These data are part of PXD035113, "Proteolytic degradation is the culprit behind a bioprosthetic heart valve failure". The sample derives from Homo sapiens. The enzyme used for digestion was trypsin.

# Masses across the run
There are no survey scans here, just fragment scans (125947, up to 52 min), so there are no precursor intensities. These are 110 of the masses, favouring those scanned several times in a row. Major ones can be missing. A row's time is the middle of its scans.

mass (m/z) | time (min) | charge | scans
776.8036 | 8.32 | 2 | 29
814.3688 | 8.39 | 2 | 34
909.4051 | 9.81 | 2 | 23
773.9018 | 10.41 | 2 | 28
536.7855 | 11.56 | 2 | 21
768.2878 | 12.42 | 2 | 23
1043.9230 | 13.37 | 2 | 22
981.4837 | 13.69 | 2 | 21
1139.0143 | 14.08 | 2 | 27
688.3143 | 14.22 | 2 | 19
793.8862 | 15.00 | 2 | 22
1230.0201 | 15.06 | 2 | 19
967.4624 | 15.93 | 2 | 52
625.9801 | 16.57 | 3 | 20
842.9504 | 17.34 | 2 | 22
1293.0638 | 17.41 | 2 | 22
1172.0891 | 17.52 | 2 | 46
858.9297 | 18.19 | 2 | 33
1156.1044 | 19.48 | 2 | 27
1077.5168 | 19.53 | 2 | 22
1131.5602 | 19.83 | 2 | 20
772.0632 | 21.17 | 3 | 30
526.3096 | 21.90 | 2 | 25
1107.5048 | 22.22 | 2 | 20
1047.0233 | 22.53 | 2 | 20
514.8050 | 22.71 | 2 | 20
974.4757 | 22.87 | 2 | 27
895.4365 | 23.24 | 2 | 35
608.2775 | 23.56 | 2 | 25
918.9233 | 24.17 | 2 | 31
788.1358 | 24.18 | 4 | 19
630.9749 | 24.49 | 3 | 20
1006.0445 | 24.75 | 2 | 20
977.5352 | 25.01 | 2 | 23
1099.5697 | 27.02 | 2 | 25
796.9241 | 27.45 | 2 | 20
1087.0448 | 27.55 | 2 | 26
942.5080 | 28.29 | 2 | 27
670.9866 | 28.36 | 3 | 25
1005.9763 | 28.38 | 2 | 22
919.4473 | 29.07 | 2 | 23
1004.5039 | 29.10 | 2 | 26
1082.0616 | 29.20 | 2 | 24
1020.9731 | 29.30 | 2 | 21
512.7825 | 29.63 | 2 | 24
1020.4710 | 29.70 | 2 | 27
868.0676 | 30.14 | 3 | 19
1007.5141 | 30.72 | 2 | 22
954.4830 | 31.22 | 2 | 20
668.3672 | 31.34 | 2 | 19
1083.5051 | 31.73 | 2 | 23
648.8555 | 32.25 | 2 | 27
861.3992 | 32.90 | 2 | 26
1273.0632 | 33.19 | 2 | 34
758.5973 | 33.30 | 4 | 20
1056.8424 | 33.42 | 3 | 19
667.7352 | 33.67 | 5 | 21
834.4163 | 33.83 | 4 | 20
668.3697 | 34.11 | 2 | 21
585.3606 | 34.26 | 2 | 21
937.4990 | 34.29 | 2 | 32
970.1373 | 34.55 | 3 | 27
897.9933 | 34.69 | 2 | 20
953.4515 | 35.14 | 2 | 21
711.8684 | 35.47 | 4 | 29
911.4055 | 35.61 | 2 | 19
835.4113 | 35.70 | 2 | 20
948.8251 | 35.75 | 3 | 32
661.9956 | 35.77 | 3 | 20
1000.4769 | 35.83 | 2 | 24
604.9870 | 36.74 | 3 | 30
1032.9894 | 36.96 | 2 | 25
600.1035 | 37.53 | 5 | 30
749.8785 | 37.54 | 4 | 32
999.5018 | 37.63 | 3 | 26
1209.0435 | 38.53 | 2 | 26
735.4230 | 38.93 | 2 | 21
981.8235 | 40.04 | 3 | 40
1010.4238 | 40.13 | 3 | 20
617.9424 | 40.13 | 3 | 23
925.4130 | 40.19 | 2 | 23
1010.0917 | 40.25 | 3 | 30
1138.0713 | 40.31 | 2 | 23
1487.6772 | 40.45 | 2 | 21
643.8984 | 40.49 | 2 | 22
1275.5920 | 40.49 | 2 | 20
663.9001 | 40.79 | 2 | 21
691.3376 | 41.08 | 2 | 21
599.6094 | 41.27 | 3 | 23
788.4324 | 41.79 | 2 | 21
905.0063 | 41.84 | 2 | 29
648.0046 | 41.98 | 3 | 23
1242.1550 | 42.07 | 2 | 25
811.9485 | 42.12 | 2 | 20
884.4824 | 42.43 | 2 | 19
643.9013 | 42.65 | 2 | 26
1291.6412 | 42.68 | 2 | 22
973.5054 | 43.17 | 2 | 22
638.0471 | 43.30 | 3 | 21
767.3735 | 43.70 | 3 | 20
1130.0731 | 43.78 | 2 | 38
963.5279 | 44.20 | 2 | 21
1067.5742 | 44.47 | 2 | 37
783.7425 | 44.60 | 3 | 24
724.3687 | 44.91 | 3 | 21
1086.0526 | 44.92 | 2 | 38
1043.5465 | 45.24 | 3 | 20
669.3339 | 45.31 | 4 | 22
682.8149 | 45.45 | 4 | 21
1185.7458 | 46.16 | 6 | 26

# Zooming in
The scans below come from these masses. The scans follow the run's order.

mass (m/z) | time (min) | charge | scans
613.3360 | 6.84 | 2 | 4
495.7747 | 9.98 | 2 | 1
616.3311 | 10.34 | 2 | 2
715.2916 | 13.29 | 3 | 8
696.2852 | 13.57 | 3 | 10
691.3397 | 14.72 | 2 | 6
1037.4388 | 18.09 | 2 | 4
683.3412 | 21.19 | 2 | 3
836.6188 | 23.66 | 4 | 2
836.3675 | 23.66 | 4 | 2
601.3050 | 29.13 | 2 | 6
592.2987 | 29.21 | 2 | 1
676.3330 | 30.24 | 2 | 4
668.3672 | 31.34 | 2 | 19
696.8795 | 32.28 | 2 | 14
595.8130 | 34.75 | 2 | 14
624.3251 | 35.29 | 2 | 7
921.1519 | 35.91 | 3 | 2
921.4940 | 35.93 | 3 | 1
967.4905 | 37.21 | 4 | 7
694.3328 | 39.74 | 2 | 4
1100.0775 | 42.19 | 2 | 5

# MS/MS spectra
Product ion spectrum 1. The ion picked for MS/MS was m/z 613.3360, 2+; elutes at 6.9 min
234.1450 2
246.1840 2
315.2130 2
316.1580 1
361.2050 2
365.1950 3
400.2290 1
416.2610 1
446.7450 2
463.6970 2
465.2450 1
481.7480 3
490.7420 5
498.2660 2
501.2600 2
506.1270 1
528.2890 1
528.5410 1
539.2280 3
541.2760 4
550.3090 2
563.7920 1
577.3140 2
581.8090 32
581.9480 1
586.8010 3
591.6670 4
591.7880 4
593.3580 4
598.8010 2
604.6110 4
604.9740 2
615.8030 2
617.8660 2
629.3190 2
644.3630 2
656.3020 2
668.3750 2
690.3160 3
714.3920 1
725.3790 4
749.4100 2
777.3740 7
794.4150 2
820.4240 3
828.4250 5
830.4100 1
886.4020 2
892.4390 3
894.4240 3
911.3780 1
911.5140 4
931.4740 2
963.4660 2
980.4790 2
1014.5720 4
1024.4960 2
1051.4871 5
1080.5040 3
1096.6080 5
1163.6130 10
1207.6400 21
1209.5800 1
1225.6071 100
Candidate: ESVGKGAVHDVK
Conf.: 0.65
Peak labels: 490.7420 b10^2+, 1096.6080 y11, 361.2050 y3, 446.7450 y9-18^2+, 963.4660 b10-17, 501.2600 b5, 498.2660 y4, 980.4790 b10, 246.1840 y2, 629.3190 b7, 668.3750 y6

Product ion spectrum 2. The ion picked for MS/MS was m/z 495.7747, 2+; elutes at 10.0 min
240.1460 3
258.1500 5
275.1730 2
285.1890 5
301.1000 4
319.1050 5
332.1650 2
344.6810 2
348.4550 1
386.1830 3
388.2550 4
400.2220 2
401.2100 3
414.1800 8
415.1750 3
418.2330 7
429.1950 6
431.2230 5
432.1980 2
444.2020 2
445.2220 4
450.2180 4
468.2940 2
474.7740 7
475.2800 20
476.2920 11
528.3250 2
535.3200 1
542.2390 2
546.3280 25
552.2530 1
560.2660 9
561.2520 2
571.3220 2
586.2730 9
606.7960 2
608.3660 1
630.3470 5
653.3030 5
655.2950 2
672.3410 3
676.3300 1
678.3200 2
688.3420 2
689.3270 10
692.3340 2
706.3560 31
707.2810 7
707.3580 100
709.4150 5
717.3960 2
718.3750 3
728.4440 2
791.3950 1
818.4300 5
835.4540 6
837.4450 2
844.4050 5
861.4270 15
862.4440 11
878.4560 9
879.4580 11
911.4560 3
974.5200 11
Candidate: LK(+43.01)C(+57.02)ASLQK
Conf.: 0.75
Also possible: (+43.01)-LKC(+57.02)ASLQK (confidence 0.10)
The site of the modification is ambiguous.
Peak labels for the first candidate: 706.3560 y6, 546.3280 y5, 475.2800 y4, 689.3270 y6-17, 586.2730 b5-17, 319.1050 int(C(+57.02)AS), 258.1500 y2-17, 285.1890 b2, 445.2220 b3, 388.2550 y3, 688.3420 y6-18, 275.1730 y2, 344.6810 y6-18^2+, 400.2220 int(ASLQ)

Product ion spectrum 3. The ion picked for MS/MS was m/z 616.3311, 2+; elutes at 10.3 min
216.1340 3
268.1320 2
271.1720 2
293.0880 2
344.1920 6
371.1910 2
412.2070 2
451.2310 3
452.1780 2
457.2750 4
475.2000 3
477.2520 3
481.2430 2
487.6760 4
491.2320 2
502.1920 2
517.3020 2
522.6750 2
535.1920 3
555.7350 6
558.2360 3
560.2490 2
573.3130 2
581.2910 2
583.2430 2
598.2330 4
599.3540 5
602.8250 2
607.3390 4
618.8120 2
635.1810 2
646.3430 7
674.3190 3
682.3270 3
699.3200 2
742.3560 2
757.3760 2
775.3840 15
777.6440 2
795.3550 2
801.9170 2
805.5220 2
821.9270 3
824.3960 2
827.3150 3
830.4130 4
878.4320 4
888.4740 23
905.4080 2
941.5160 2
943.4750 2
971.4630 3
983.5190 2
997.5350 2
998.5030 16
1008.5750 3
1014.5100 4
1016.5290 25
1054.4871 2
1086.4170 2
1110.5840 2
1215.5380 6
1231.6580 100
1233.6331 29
Candidate: SKQLEEDIAAK
Conf.: 0.99
Peak labels: 1231.6580 p, 1016.5290 y9, 888.4740 y8, 998.5030 y9-18, 775.3840 y7, 646.3430 y6, 344.1920 b3, 457.2750 b4, 1014.5100 b9, 216.1340 b2, 943.4750 b8, 371.1910 int(QLE), 757.3760 y7-18, 517.3020 y5

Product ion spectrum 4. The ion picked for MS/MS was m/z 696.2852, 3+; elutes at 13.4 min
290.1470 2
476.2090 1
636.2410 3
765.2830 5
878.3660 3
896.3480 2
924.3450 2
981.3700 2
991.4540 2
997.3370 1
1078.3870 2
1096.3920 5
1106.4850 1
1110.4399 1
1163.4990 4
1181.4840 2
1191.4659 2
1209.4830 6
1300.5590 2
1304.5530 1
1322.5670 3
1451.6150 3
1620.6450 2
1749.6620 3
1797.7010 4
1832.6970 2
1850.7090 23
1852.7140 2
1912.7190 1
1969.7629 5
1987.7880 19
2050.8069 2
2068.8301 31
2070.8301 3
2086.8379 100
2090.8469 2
Candidate: VHTEC(+57.02)C(+57.02)HGDLLEC(+57.02)ADDR
Conf.: 0.99
Peak labels: 2086.8379 p, 1850.7090 y15, 1987.7880 y16, 1209.4830 b10, 765.2830 y6, 1096.3920 b9, 1969.7629 y16-18, 1797.7010 b15, 1163.4990 y10, 878.3660 y7, 1322.5670 b11, 636.2410 y5, 1749.6620 y14, 1451.6150 b12, 1078.3870 b9-18, 1832.6970 y15-18, 1191.4659 b10-18, 1300.5590 y11, 991.4540 y8, 924.3450 b7, 896.3480 a7, 1181.4840 a10, 981.3700 b8, 290.1470 y2, 1106.4850 y9, 476.2090 y4, 1304.5530 b11-18, 1912.7190 b16

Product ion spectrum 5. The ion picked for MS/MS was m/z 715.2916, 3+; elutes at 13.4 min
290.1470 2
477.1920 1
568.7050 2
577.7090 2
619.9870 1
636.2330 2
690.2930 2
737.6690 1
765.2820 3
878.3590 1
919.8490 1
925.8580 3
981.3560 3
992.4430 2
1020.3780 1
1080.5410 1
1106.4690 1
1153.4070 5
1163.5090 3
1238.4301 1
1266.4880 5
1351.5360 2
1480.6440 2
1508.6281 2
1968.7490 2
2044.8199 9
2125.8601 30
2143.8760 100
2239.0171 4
Relative to scan 4, the neutral mass is about 57.02 Da heavier. The peaks in common include that scan's y2, y5, y6, y7, y9 and y10. Shifted by that mass: that scan's b7 to 981.3560, b9 to 1153.4070, b10 to 1266.4880, b12 to 1508.6281.
Candidate: (+57.02)-VHTEC(+57.02)C(+57.02)HGDLLEC(+57.02)ADDR
Conf.: 0.65
Also possible: VH(+57.02)TEC(+57.02)C(+57.02)HGDLLEC(+57.02)ADDR (confidence 0.20)
The site of the modification is ambiguous.
Peak labels for the first candidate: 1266.4880 b10, 1153.4070 b9, 981.3560 b7, 765.2820 y6, 925.8580 y15^2+, 1163.5090 y10, 690.2930 b11^2+, 636.2330 y5, 290.1470 y2, 1508.6281 b12, 878.3590 y7, 1106.4690 y9, 1020.3780 b8-18

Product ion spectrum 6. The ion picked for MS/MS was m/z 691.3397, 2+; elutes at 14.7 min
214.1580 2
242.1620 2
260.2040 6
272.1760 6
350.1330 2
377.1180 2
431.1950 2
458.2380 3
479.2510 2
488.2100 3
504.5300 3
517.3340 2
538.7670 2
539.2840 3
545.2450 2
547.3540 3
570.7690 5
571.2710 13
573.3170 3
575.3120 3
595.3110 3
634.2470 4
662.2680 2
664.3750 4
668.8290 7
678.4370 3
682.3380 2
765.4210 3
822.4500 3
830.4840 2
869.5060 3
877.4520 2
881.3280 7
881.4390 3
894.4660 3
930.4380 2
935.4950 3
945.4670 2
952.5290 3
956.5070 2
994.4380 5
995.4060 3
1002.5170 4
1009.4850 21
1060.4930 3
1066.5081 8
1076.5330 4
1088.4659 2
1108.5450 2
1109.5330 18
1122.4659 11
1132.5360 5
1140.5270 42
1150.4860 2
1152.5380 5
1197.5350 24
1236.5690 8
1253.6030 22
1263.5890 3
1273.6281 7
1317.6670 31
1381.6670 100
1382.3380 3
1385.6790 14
Candidate: (+57.02)-ALMDETM(+15.99)KELK
Conf.: 0.80
Peak labels: 1381.6670 p, 1140.5270 y9, 1253.6030 y10, 1009.4850 y8, 1122.4659 b9, 1236.5690 y10-17, 570.7690 y9^2+, 1076.5330 y9-64, 664.3750 y5, 894.4660 y7, 765.4210 y6, 488.2100 b4, 214.1580 a2, 517.3340 y4, 538.7670 y9-64^2+, 682.3380 p-18^2+

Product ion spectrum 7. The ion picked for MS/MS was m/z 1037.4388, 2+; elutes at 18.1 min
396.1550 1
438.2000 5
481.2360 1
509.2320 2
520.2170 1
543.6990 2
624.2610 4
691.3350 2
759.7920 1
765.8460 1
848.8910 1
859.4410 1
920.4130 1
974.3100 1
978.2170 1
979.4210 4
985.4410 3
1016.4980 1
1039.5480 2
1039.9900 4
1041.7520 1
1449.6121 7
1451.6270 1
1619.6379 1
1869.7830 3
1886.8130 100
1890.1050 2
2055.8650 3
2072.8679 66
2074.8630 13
Candidate: EEHLYC(+57.02)IWC(+57.02)GTAYEDK
Conf.: 0.60
Peak labels: 1449.6121 b11, 509.2320 b4, 396.1550 b3

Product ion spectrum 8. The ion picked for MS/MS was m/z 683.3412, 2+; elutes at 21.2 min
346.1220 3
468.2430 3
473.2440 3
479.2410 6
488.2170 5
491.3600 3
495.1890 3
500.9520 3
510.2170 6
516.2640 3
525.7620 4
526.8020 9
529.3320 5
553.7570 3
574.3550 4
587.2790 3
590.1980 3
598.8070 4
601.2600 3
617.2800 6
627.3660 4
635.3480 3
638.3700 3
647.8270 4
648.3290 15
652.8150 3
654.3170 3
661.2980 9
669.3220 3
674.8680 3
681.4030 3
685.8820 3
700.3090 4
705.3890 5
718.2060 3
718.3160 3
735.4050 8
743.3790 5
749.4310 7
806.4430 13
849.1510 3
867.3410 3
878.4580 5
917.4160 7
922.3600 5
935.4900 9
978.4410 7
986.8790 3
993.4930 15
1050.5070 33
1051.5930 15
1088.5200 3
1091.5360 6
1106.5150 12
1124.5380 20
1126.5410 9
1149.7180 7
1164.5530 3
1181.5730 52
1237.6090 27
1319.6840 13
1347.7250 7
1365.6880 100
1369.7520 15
Candidate: ALMDETMK(+57.02)ELK
Conf.: 0.50
Also possible: ALMDETMKE(+57.02)LK (confidence 0.20)
The site of the modification is ambiguous.
Peak labels for the first candidate: 1365.6880 p, 1181.5730 y9, 1050.5070 y8, 806.4430 y6, 661.2980 b6, 935.4900 y7, 705.3890 y5, 525.7620 y8^2+, 574.3550 y4, 647.8270 y10^2+, 553.7570 b9^2+, 468.2430 y7^2+

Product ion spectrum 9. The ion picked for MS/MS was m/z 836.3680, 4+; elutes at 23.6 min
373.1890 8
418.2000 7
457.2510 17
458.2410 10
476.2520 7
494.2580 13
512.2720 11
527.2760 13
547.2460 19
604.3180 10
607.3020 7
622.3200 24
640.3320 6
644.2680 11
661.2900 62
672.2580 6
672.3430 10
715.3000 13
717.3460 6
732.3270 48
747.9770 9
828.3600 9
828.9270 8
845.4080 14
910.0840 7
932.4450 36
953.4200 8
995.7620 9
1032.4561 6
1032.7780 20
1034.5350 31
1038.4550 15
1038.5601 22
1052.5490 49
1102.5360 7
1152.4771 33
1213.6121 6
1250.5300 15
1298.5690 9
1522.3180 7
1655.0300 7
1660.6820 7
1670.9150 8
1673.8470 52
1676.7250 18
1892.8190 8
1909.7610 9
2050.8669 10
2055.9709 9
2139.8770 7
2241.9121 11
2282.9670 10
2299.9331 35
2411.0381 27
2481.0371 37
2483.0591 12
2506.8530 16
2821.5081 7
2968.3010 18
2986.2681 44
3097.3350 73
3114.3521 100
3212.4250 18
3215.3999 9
Candidate: M(+15.99)VQEQ(-17.03)C(+57.02)C(+57.02)HSQLEELHC(+57.02)ATGISLANEQDR
Conf.: 0.10
Also possible: M(+15.99)VQ(-17.03)EQC(+57.02)C(+57.02)HSQLEELHC(+57.02)ATGISLANEQDR (confidence 0.10); M(+15.99)VQEQC(+57.02)C(+57.02)HSQ(-17.03)LEELHC(+57.02)ATGISLANEQDR (confidence 0.10)
The site of the modification is ambiguous.
Peak labels for the first candidate: 661.2900 y5, 732.3270 y6, 2481.0371 b21-17, 932.4450 y8, 1032.7780 y26^3+, 547.2460 y4, 2968.3010 y25, 845.4080 y7, 715.3000 y6-17, 644.2680 y5-17, 2055.9709 y18, 1102.5360 y10, 910.0840 y23^3+, 418.2000 y3

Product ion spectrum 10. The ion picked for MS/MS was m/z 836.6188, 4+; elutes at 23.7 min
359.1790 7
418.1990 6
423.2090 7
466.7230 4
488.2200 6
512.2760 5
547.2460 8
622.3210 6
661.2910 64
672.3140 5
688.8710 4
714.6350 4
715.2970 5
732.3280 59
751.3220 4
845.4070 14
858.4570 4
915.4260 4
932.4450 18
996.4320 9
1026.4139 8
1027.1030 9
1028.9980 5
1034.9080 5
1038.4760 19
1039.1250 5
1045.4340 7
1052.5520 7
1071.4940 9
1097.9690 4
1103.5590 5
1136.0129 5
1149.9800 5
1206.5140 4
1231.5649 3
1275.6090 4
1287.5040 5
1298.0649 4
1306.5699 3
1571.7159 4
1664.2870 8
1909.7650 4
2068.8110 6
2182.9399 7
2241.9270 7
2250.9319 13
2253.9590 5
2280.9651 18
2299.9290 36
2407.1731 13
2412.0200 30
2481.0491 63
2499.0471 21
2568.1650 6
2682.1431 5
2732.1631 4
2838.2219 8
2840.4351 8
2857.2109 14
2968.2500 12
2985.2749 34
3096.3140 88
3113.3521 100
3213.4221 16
Candidate: MVQEQC(+57.02)C(+57.02)HSQLEELHC(+57.02)ATGISLANEQDR
Conf.: 0.99
Peak labels: 3113.3521 y26, 3096.3140 y26-17, 661.2910 y5, 2481.0491 b21-18, 732.3280 y6, 2985.2749 y25, 2412.0200 b20, 2499.0471 b21, 932.4450 y8, 2280.9651 b19-18, 845.4070 y7, 2968.2500 y25-17, 1071.4940 y27^3+, 547.2460 y4, 2838.2219 y24-18, 1026.4139 b16-18^2+, 359.1790 b3, 2241.9270 b18, 423.2090 y7^2+, 418.1990 y3, 2568.1650 y22, 488.2200 b4, 1149.9800 b19^2+, 715.2970 y6-17, 915.4260 y8-17, 1571.7159 y14, 466.7230 y8^2+, 1298.0649 b22-17^2+, 1909.7650 b15, 1206.5140 b20^2+, 1306.5699 b22^2+

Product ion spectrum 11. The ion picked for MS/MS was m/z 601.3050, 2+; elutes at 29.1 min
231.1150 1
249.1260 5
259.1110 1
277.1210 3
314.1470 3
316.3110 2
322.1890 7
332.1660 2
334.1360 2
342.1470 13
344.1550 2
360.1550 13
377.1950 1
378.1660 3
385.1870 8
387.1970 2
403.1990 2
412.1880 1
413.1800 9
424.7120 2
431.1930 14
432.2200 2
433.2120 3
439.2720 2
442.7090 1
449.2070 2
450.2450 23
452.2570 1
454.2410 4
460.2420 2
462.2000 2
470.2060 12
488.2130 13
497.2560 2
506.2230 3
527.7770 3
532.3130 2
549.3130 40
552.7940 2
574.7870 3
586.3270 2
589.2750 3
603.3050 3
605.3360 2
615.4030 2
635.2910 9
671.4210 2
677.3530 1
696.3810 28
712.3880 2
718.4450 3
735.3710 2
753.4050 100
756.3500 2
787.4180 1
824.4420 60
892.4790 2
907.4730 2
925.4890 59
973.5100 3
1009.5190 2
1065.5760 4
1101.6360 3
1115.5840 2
Candidate: EFTAGFVQFR
Conf.: 0.99
Peak labels: 753.4050 y6, 824.4420 y7, 925.4890 y8, 549.3130 y4, 696.3810 y5, 450.2450 y3, 431.1930 b4-18, 488.2130 b5-18, 360.1550 b3-18, 635.2910 b6-18, 322.1890 y2, 249.1260 a2, 454.2410 y8-18^2+, 378.1660 b3, 527.7770 y9-18^2+, 433.2120 y3-17, 277.1210 b2, 506.2230 b5, 907.4730 y8-18, 449.2070 b4, 259.1110 b2-18

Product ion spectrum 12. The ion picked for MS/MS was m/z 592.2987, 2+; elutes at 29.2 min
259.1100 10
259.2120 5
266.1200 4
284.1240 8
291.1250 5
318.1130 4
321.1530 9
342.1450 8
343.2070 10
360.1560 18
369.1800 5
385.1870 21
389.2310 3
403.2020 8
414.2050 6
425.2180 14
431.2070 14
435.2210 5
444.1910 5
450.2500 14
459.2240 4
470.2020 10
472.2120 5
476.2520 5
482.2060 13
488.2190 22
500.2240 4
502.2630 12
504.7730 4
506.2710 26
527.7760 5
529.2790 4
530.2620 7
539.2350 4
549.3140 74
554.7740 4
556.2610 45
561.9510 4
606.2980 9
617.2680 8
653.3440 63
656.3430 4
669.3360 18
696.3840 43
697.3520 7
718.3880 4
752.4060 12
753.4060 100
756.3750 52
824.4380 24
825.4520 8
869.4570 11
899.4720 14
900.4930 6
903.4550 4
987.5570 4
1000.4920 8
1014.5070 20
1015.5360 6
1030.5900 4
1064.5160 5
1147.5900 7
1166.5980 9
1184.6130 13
Candidate: (-18.01)-EFTAGFVQFR
Conf.: 0.50
Peak labels: 753.4060 y6, 549.3140 y4, 696.3840 y5, 824.4380 y7, 488.2190 b5, 360.1560 b3, 450.2500 y3, 470.2020 b5-18, 259.1100 b2, 342.1450 b3-18, 617.2680 b6-18, 527.7760 y9-18^2+

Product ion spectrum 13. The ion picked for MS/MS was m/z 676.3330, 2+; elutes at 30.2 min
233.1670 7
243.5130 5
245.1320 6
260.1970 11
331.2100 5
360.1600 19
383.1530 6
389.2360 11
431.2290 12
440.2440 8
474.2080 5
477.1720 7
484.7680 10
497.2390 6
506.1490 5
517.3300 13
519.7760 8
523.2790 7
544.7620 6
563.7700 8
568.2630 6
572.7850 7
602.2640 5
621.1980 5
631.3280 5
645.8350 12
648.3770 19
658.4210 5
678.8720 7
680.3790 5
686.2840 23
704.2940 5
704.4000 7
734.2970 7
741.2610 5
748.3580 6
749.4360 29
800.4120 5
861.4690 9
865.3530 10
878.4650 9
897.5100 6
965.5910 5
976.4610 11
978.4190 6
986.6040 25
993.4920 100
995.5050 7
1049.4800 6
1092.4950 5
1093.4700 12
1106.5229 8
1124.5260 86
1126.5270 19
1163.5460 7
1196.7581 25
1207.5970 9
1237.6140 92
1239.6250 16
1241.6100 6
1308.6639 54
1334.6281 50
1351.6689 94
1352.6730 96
Candidate: (+43.01)-ALMDETMKELK
Conf.: 0.90
Peak labels: 993.4920 y8, 1237.6140 y10, 1124.5260 y9, 749.4360 y6, 686.2840 b6-18, 360.1600 int(LMD), 648.3770 y5, 517.3300 y4, 431.2290 y7-17^2+, 389.2360 y3, 976.4610 y8-17, 260.1970 y2, 878.4650 y7, 1106.5229 y9-18, 704.2940 b6, 474.2080 b4

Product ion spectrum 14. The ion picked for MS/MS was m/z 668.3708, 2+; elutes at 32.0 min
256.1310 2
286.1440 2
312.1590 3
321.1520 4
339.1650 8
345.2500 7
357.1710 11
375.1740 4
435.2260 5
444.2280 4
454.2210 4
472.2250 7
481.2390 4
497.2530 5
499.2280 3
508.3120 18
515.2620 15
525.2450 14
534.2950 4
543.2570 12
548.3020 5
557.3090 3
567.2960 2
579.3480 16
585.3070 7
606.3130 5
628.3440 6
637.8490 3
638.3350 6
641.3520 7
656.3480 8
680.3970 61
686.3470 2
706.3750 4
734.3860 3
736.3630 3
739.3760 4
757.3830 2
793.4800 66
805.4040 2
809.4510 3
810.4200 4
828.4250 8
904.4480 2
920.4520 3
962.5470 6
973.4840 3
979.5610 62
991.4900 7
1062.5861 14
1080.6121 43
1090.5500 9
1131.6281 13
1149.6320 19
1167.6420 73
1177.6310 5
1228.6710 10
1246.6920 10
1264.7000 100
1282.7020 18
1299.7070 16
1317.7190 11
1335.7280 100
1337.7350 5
Candidate: APSTWLTAYVVK
Conf.: 0.99
Peak labels: 1264.7000 y11, 1335.7280 p, 1167.6420 y10, 793.4800 y7, 979.5610 y8, 680.3970 y6, 1080.6121 y9, 1149.6320 y10-18, 508.3120 y4, 579.3480 y5, 515.2620 a5, 1062.5861 y9-18, 525.2450 b5-18, 543.2570 b5, 357.1710 b4, 1246.6920 y11-18, 1090.5500 b10, 656.3480 b6, 828.4250 b8, 339.1650 b4-18, 345.2500 y3, 585.3070 int(PSTWL), 991.4900 b9, 962.5470 y8-17, 638.3350 b6-18, 628.3440 a6, 435.2260 int(TAYV), 810.4200 b8-18, 739.3760 b7-18, 973.4840 b9-18, 256.1310 b3, 757.3830 b7, 686.3470 int(PSTWLT)

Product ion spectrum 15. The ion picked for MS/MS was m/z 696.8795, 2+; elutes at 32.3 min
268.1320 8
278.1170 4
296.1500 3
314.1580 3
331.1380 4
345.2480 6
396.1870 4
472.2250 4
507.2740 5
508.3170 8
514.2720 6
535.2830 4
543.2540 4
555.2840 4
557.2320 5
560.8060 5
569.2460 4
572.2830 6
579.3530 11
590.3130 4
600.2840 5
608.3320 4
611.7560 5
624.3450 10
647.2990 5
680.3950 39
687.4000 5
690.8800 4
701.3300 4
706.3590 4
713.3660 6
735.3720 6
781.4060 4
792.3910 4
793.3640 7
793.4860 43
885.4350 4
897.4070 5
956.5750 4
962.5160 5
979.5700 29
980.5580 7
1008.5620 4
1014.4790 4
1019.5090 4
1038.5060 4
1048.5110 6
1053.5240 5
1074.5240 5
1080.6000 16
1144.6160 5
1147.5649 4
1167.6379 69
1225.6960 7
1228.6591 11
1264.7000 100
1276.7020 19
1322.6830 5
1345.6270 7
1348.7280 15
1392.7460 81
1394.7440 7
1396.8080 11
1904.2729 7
Compared with scan 14, the neutral mass is about 57.02 Da heavier. Shared peaks include that scan's y4, y5, y6, y7, y8, y9, y10 and y11. Shifted by that mass: that scan's b5 to 600.2840, b6 to 713.3660, b8 to 885.4350, b9 to 1048.5110, b10 to 1147.5649.
Candidate: (+57.02)-APSTWLTAYVVK
Conf.: 0.85
Peak labels: 1264.7000 y11, 1167.6379 y10, 793.4860 y7, 680.3950 y6, 979.5700 y8, 1080.6000 y9, 579.3530 y5, 1228.6591 b11-18, 624.3450 y11-17^2+, 508.3170 y4, 1048.5110 b9, 345.2480 y3, 572.2830 a5, 713.3660 b6, 600.2840 b5, 962.5160 y8-17, 885.4350 b8, 1147.5649 b10, 396.1870 b4-18

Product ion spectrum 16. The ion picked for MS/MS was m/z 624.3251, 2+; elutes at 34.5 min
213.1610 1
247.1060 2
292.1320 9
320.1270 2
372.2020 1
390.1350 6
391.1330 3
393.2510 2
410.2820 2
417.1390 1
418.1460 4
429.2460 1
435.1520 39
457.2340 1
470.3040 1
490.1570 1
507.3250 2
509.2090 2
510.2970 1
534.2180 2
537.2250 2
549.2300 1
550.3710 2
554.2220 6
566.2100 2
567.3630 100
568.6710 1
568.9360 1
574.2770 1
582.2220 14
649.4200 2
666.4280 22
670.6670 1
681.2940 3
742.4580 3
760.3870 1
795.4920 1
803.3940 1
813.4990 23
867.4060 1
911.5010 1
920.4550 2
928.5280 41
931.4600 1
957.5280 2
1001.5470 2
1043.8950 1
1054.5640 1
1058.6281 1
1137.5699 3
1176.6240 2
Candidate: (+57.02)-DFDFVPPVVR
Conf.: 0.60
Also possible: D(+57.02)FDFVPPVVR (confidence 0.10)
The site of the modification is ambiguous.
Peak labels for the first candidate: 567.3630 y5, 928.5280 y8, 435.1520 b3, 813.4990 y7, 666.4280 y6, 582.2220 b4, 292.1320 a2, 554.2220 a4, 681.2940 b5, 320.1270 b2, 393.2510 int(VPPV), 911.5010 y8-17, 417.1390 b3-18, 470.3040 y4

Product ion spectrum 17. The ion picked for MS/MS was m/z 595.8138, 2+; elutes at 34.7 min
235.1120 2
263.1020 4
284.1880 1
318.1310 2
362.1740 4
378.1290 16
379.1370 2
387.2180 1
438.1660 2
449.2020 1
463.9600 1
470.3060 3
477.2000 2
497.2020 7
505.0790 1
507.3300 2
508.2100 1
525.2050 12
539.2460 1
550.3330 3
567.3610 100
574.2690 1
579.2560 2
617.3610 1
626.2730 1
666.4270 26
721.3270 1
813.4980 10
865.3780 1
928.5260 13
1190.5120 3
Candidate: DFDFVPPVVR
Conf.: 0.99
Peak labels: 567.3610 y5, 666.4270 y6, 378.1290 b3, 928.5260 y8, 525.2050 b4, 813.4980 y7, 497.2020 a4, 362.1740 int(DFV), 263.1020 b2, 550.3330 y5-17, 470.3060 y4, 235.1120 a2, 721.3270 b6, 284.1880 y5^2+

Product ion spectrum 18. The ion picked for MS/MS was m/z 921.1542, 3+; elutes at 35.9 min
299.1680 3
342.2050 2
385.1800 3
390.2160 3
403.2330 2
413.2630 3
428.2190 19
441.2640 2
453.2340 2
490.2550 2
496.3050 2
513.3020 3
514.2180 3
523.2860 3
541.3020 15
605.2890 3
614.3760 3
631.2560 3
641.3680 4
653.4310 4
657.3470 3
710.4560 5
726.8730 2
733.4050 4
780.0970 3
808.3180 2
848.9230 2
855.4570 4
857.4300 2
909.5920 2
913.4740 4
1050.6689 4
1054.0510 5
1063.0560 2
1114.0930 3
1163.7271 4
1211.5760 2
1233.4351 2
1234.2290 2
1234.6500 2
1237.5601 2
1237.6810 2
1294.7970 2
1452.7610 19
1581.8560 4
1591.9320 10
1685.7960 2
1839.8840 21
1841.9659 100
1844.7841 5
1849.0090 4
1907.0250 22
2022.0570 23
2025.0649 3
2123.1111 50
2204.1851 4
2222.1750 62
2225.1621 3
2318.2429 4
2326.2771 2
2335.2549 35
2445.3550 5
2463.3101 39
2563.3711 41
Candidate: no peptide assigned

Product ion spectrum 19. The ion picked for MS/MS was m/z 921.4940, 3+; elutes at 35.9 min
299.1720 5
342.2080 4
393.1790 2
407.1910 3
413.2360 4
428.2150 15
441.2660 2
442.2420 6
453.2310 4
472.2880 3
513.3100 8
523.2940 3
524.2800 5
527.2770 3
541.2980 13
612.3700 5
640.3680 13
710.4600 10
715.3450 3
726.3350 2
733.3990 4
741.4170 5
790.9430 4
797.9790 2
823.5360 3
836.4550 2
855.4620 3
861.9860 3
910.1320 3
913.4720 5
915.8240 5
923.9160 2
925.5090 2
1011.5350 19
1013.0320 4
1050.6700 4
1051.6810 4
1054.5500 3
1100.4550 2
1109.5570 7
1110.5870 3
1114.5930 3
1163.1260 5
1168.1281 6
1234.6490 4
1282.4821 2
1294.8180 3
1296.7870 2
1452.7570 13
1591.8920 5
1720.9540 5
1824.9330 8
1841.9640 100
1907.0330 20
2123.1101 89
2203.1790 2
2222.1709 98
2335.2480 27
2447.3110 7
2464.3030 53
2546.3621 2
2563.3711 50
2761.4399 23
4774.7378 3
Candidate: AQVEIVTDGEEPAEMIQVLGPKPALK
Conf.: 0.90
Peak labels: 2222.1709 y21, 2123.1101 y20, 2464.3030 y23, 2563.3711 y24, 2335.2480 y22, 1907.0330 y18, 1011.5350 y19^2+, 428.2150 b4, 640.3680 b6, 541.2980 b5, 710.4600 y7, 1168.1281 y22^2+, 1720.9540 y16, 913.4720 b9, 741.4170 b7, 915.8240 p-17^3+, 299.1720 b3, 612.3700 a6, 1051.6810 y10 isotope, 1050.6700 y10, 823.5360 y8, 925.5090 y17^2+, 2546.3621 y24-17

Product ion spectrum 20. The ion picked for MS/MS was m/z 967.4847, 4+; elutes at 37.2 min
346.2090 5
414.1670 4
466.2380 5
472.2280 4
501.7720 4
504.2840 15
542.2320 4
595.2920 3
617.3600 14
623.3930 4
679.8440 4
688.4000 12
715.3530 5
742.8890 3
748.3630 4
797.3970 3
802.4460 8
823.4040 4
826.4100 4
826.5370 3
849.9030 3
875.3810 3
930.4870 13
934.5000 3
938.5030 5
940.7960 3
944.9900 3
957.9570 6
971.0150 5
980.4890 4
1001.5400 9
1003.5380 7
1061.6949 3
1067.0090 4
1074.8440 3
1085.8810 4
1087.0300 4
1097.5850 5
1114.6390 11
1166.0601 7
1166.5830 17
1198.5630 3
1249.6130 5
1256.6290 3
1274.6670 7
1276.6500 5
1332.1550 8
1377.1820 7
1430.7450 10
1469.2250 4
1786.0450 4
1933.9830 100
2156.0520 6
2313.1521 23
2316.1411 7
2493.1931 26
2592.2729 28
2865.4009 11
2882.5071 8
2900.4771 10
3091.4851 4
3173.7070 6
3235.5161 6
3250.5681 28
Candidate: TYGLMDSHAVLQISSAKPSDAGTYVC(+57.02)LAQNALGTAQK
Conf.: 0.90
Peak labels: 3250.5681 b31, 2313.1521 b23-18, 504.2840 y5, 617.3600 y6, 930.4870 y9, 688.4000 y7, 1114.6390 y11, 1001.5400 y10, 802.4460 y8, 1166.0601 b23^2+, 1274.6670 y12, 2156.0520 b21-17, 1097.5850 y11-17, 346.2090 y3, 715.3530 b13^2+, 1469.2250 b28^2+, 1087.0300 b21^2+, 1256.6290 y12-18

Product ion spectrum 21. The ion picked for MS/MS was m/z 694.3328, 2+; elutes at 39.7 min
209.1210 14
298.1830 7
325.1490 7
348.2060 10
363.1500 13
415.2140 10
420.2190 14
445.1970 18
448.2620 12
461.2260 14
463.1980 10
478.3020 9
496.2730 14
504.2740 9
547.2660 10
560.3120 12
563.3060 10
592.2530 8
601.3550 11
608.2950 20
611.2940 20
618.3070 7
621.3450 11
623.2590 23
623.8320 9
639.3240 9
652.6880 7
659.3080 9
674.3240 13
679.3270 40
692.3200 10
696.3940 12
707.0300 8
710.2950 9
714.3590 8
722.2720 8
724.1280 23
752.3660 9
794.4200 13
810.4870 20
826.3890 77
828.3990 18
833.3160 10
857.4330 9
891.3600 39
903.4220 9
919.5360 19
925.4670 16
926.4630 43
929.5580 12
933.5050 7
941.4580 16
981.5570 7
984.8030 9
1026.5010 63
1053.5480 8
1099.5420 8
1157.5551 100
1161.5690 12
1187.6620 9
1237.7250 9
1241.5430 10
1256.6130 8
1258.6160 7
Candidate: MVMTVFAC(+57.02)LMGK
Conf.: 0.99
Peak labels: 1157.5551 y10, 826.3890 y7, 1026.5010 y9, 679.3270 y6, 608.2950 y5, 445.1970 b4-18, 925.4670 y8, 448.2620 y4, 463.1980 b4, 1241.5430 b11, 1256.6130 y11

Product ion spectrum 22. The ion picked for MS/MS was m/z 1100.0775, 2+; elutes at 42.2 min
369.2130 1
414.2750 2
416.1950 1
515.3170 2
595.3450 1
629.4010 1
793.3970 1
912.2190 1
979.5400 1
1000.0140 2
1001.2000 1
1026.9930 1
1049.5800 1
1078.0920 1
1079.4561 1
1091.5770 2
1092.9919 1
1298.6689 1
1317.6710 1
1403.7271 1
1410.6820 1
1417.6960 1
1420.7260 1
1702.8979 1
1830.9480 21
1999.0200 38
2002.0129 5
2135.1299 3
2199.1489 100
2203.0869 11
Candidate: SLPAPWLSM(+15.99)APVSW(+31.99)ITPGLK
Conf.: 0.20
Also possible: SLPAPW(+31.99)LSM(+15.99)APVSWITPGLK (confidence 0.10)
The site of the modification is ambiguous.
Peak labels for the first candidate: 2199.1489 p, 1999.0200 y18, 1830.9480 y16, 414.2750 y4, 515.3170 y5, 1000.0140 y18^2+, 1091.5770 p-17^2+, 1417.6960 y13-17, 369.2130 b4

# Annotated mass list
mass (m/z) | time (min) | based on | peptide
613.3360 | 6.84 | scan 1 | ESVGKGAVHDVK (uncertain)
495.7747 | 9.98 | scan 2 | LK(+43.01)C(+57.02)ASLQK (site uncertain)
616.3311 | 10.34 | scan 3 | SKQLEEDIAAK
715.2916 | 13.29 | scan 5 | (+57.02)-VHTEC(+57.02)C(+57.02)HGDLLEC(+57.02)ADDR (site uncertain)
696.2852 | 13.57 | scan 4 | VHTEC(+57.02)C(+57.02)HGDLLEC(+57.02)ADDR
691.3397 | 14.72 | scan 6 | (+57.02)-ALMDETM(+15.99)KELK (uncertain)
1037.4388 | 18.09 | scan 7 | EEHLYC(+57.02)IWC(+57.02)GTAYEDK (uncertain)
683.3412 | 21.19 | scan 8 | ALMDETMK(+57.02)ELK (only a guess)
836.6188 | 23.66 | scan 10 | MVQEQC(+57.02)C(+57.02)HSQLEELHC(+57.02)ATGISLANEQDR
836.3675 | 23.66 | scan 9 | M(+15.99)VQEQ(-17.03)C(+57.02)C(+57.02)HSQLEELHC(+57.02)ATGISLANEQDR (only a guess)
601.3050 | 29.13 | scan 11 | EFTAGFVQFR
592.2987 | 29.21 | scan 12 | (-18.01)-EFTAGFVQFR (only a guess)
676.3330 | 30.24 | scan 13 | (+43.01)-ALMDETMKELK
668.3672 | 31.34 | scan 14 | APSTWLTAYVVK
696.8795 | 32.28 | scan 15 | (+57.02)-APSTWLTAYVVK
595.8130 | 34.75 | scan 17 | DFDFVPPVVR
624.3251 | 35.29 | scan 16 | (+57.02)-DFDFVPPVVR (uncertain)
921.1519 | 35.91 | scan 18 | unknown
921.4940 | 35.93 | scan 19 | AQVEIVTDGEEPAEMIQVLGPKPALK
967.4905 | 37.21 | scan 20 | TYGLMDSHAVLQISSAKPSDAGTYVC(+57.02)LAQNALGTAQK
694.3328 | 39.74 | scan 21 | MVMTVFAC(+57.02)LMGK
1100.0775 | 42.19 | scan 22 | SLPAPWLSM(+15.99)APVSW(+31.99)ITPGLK (only a guess)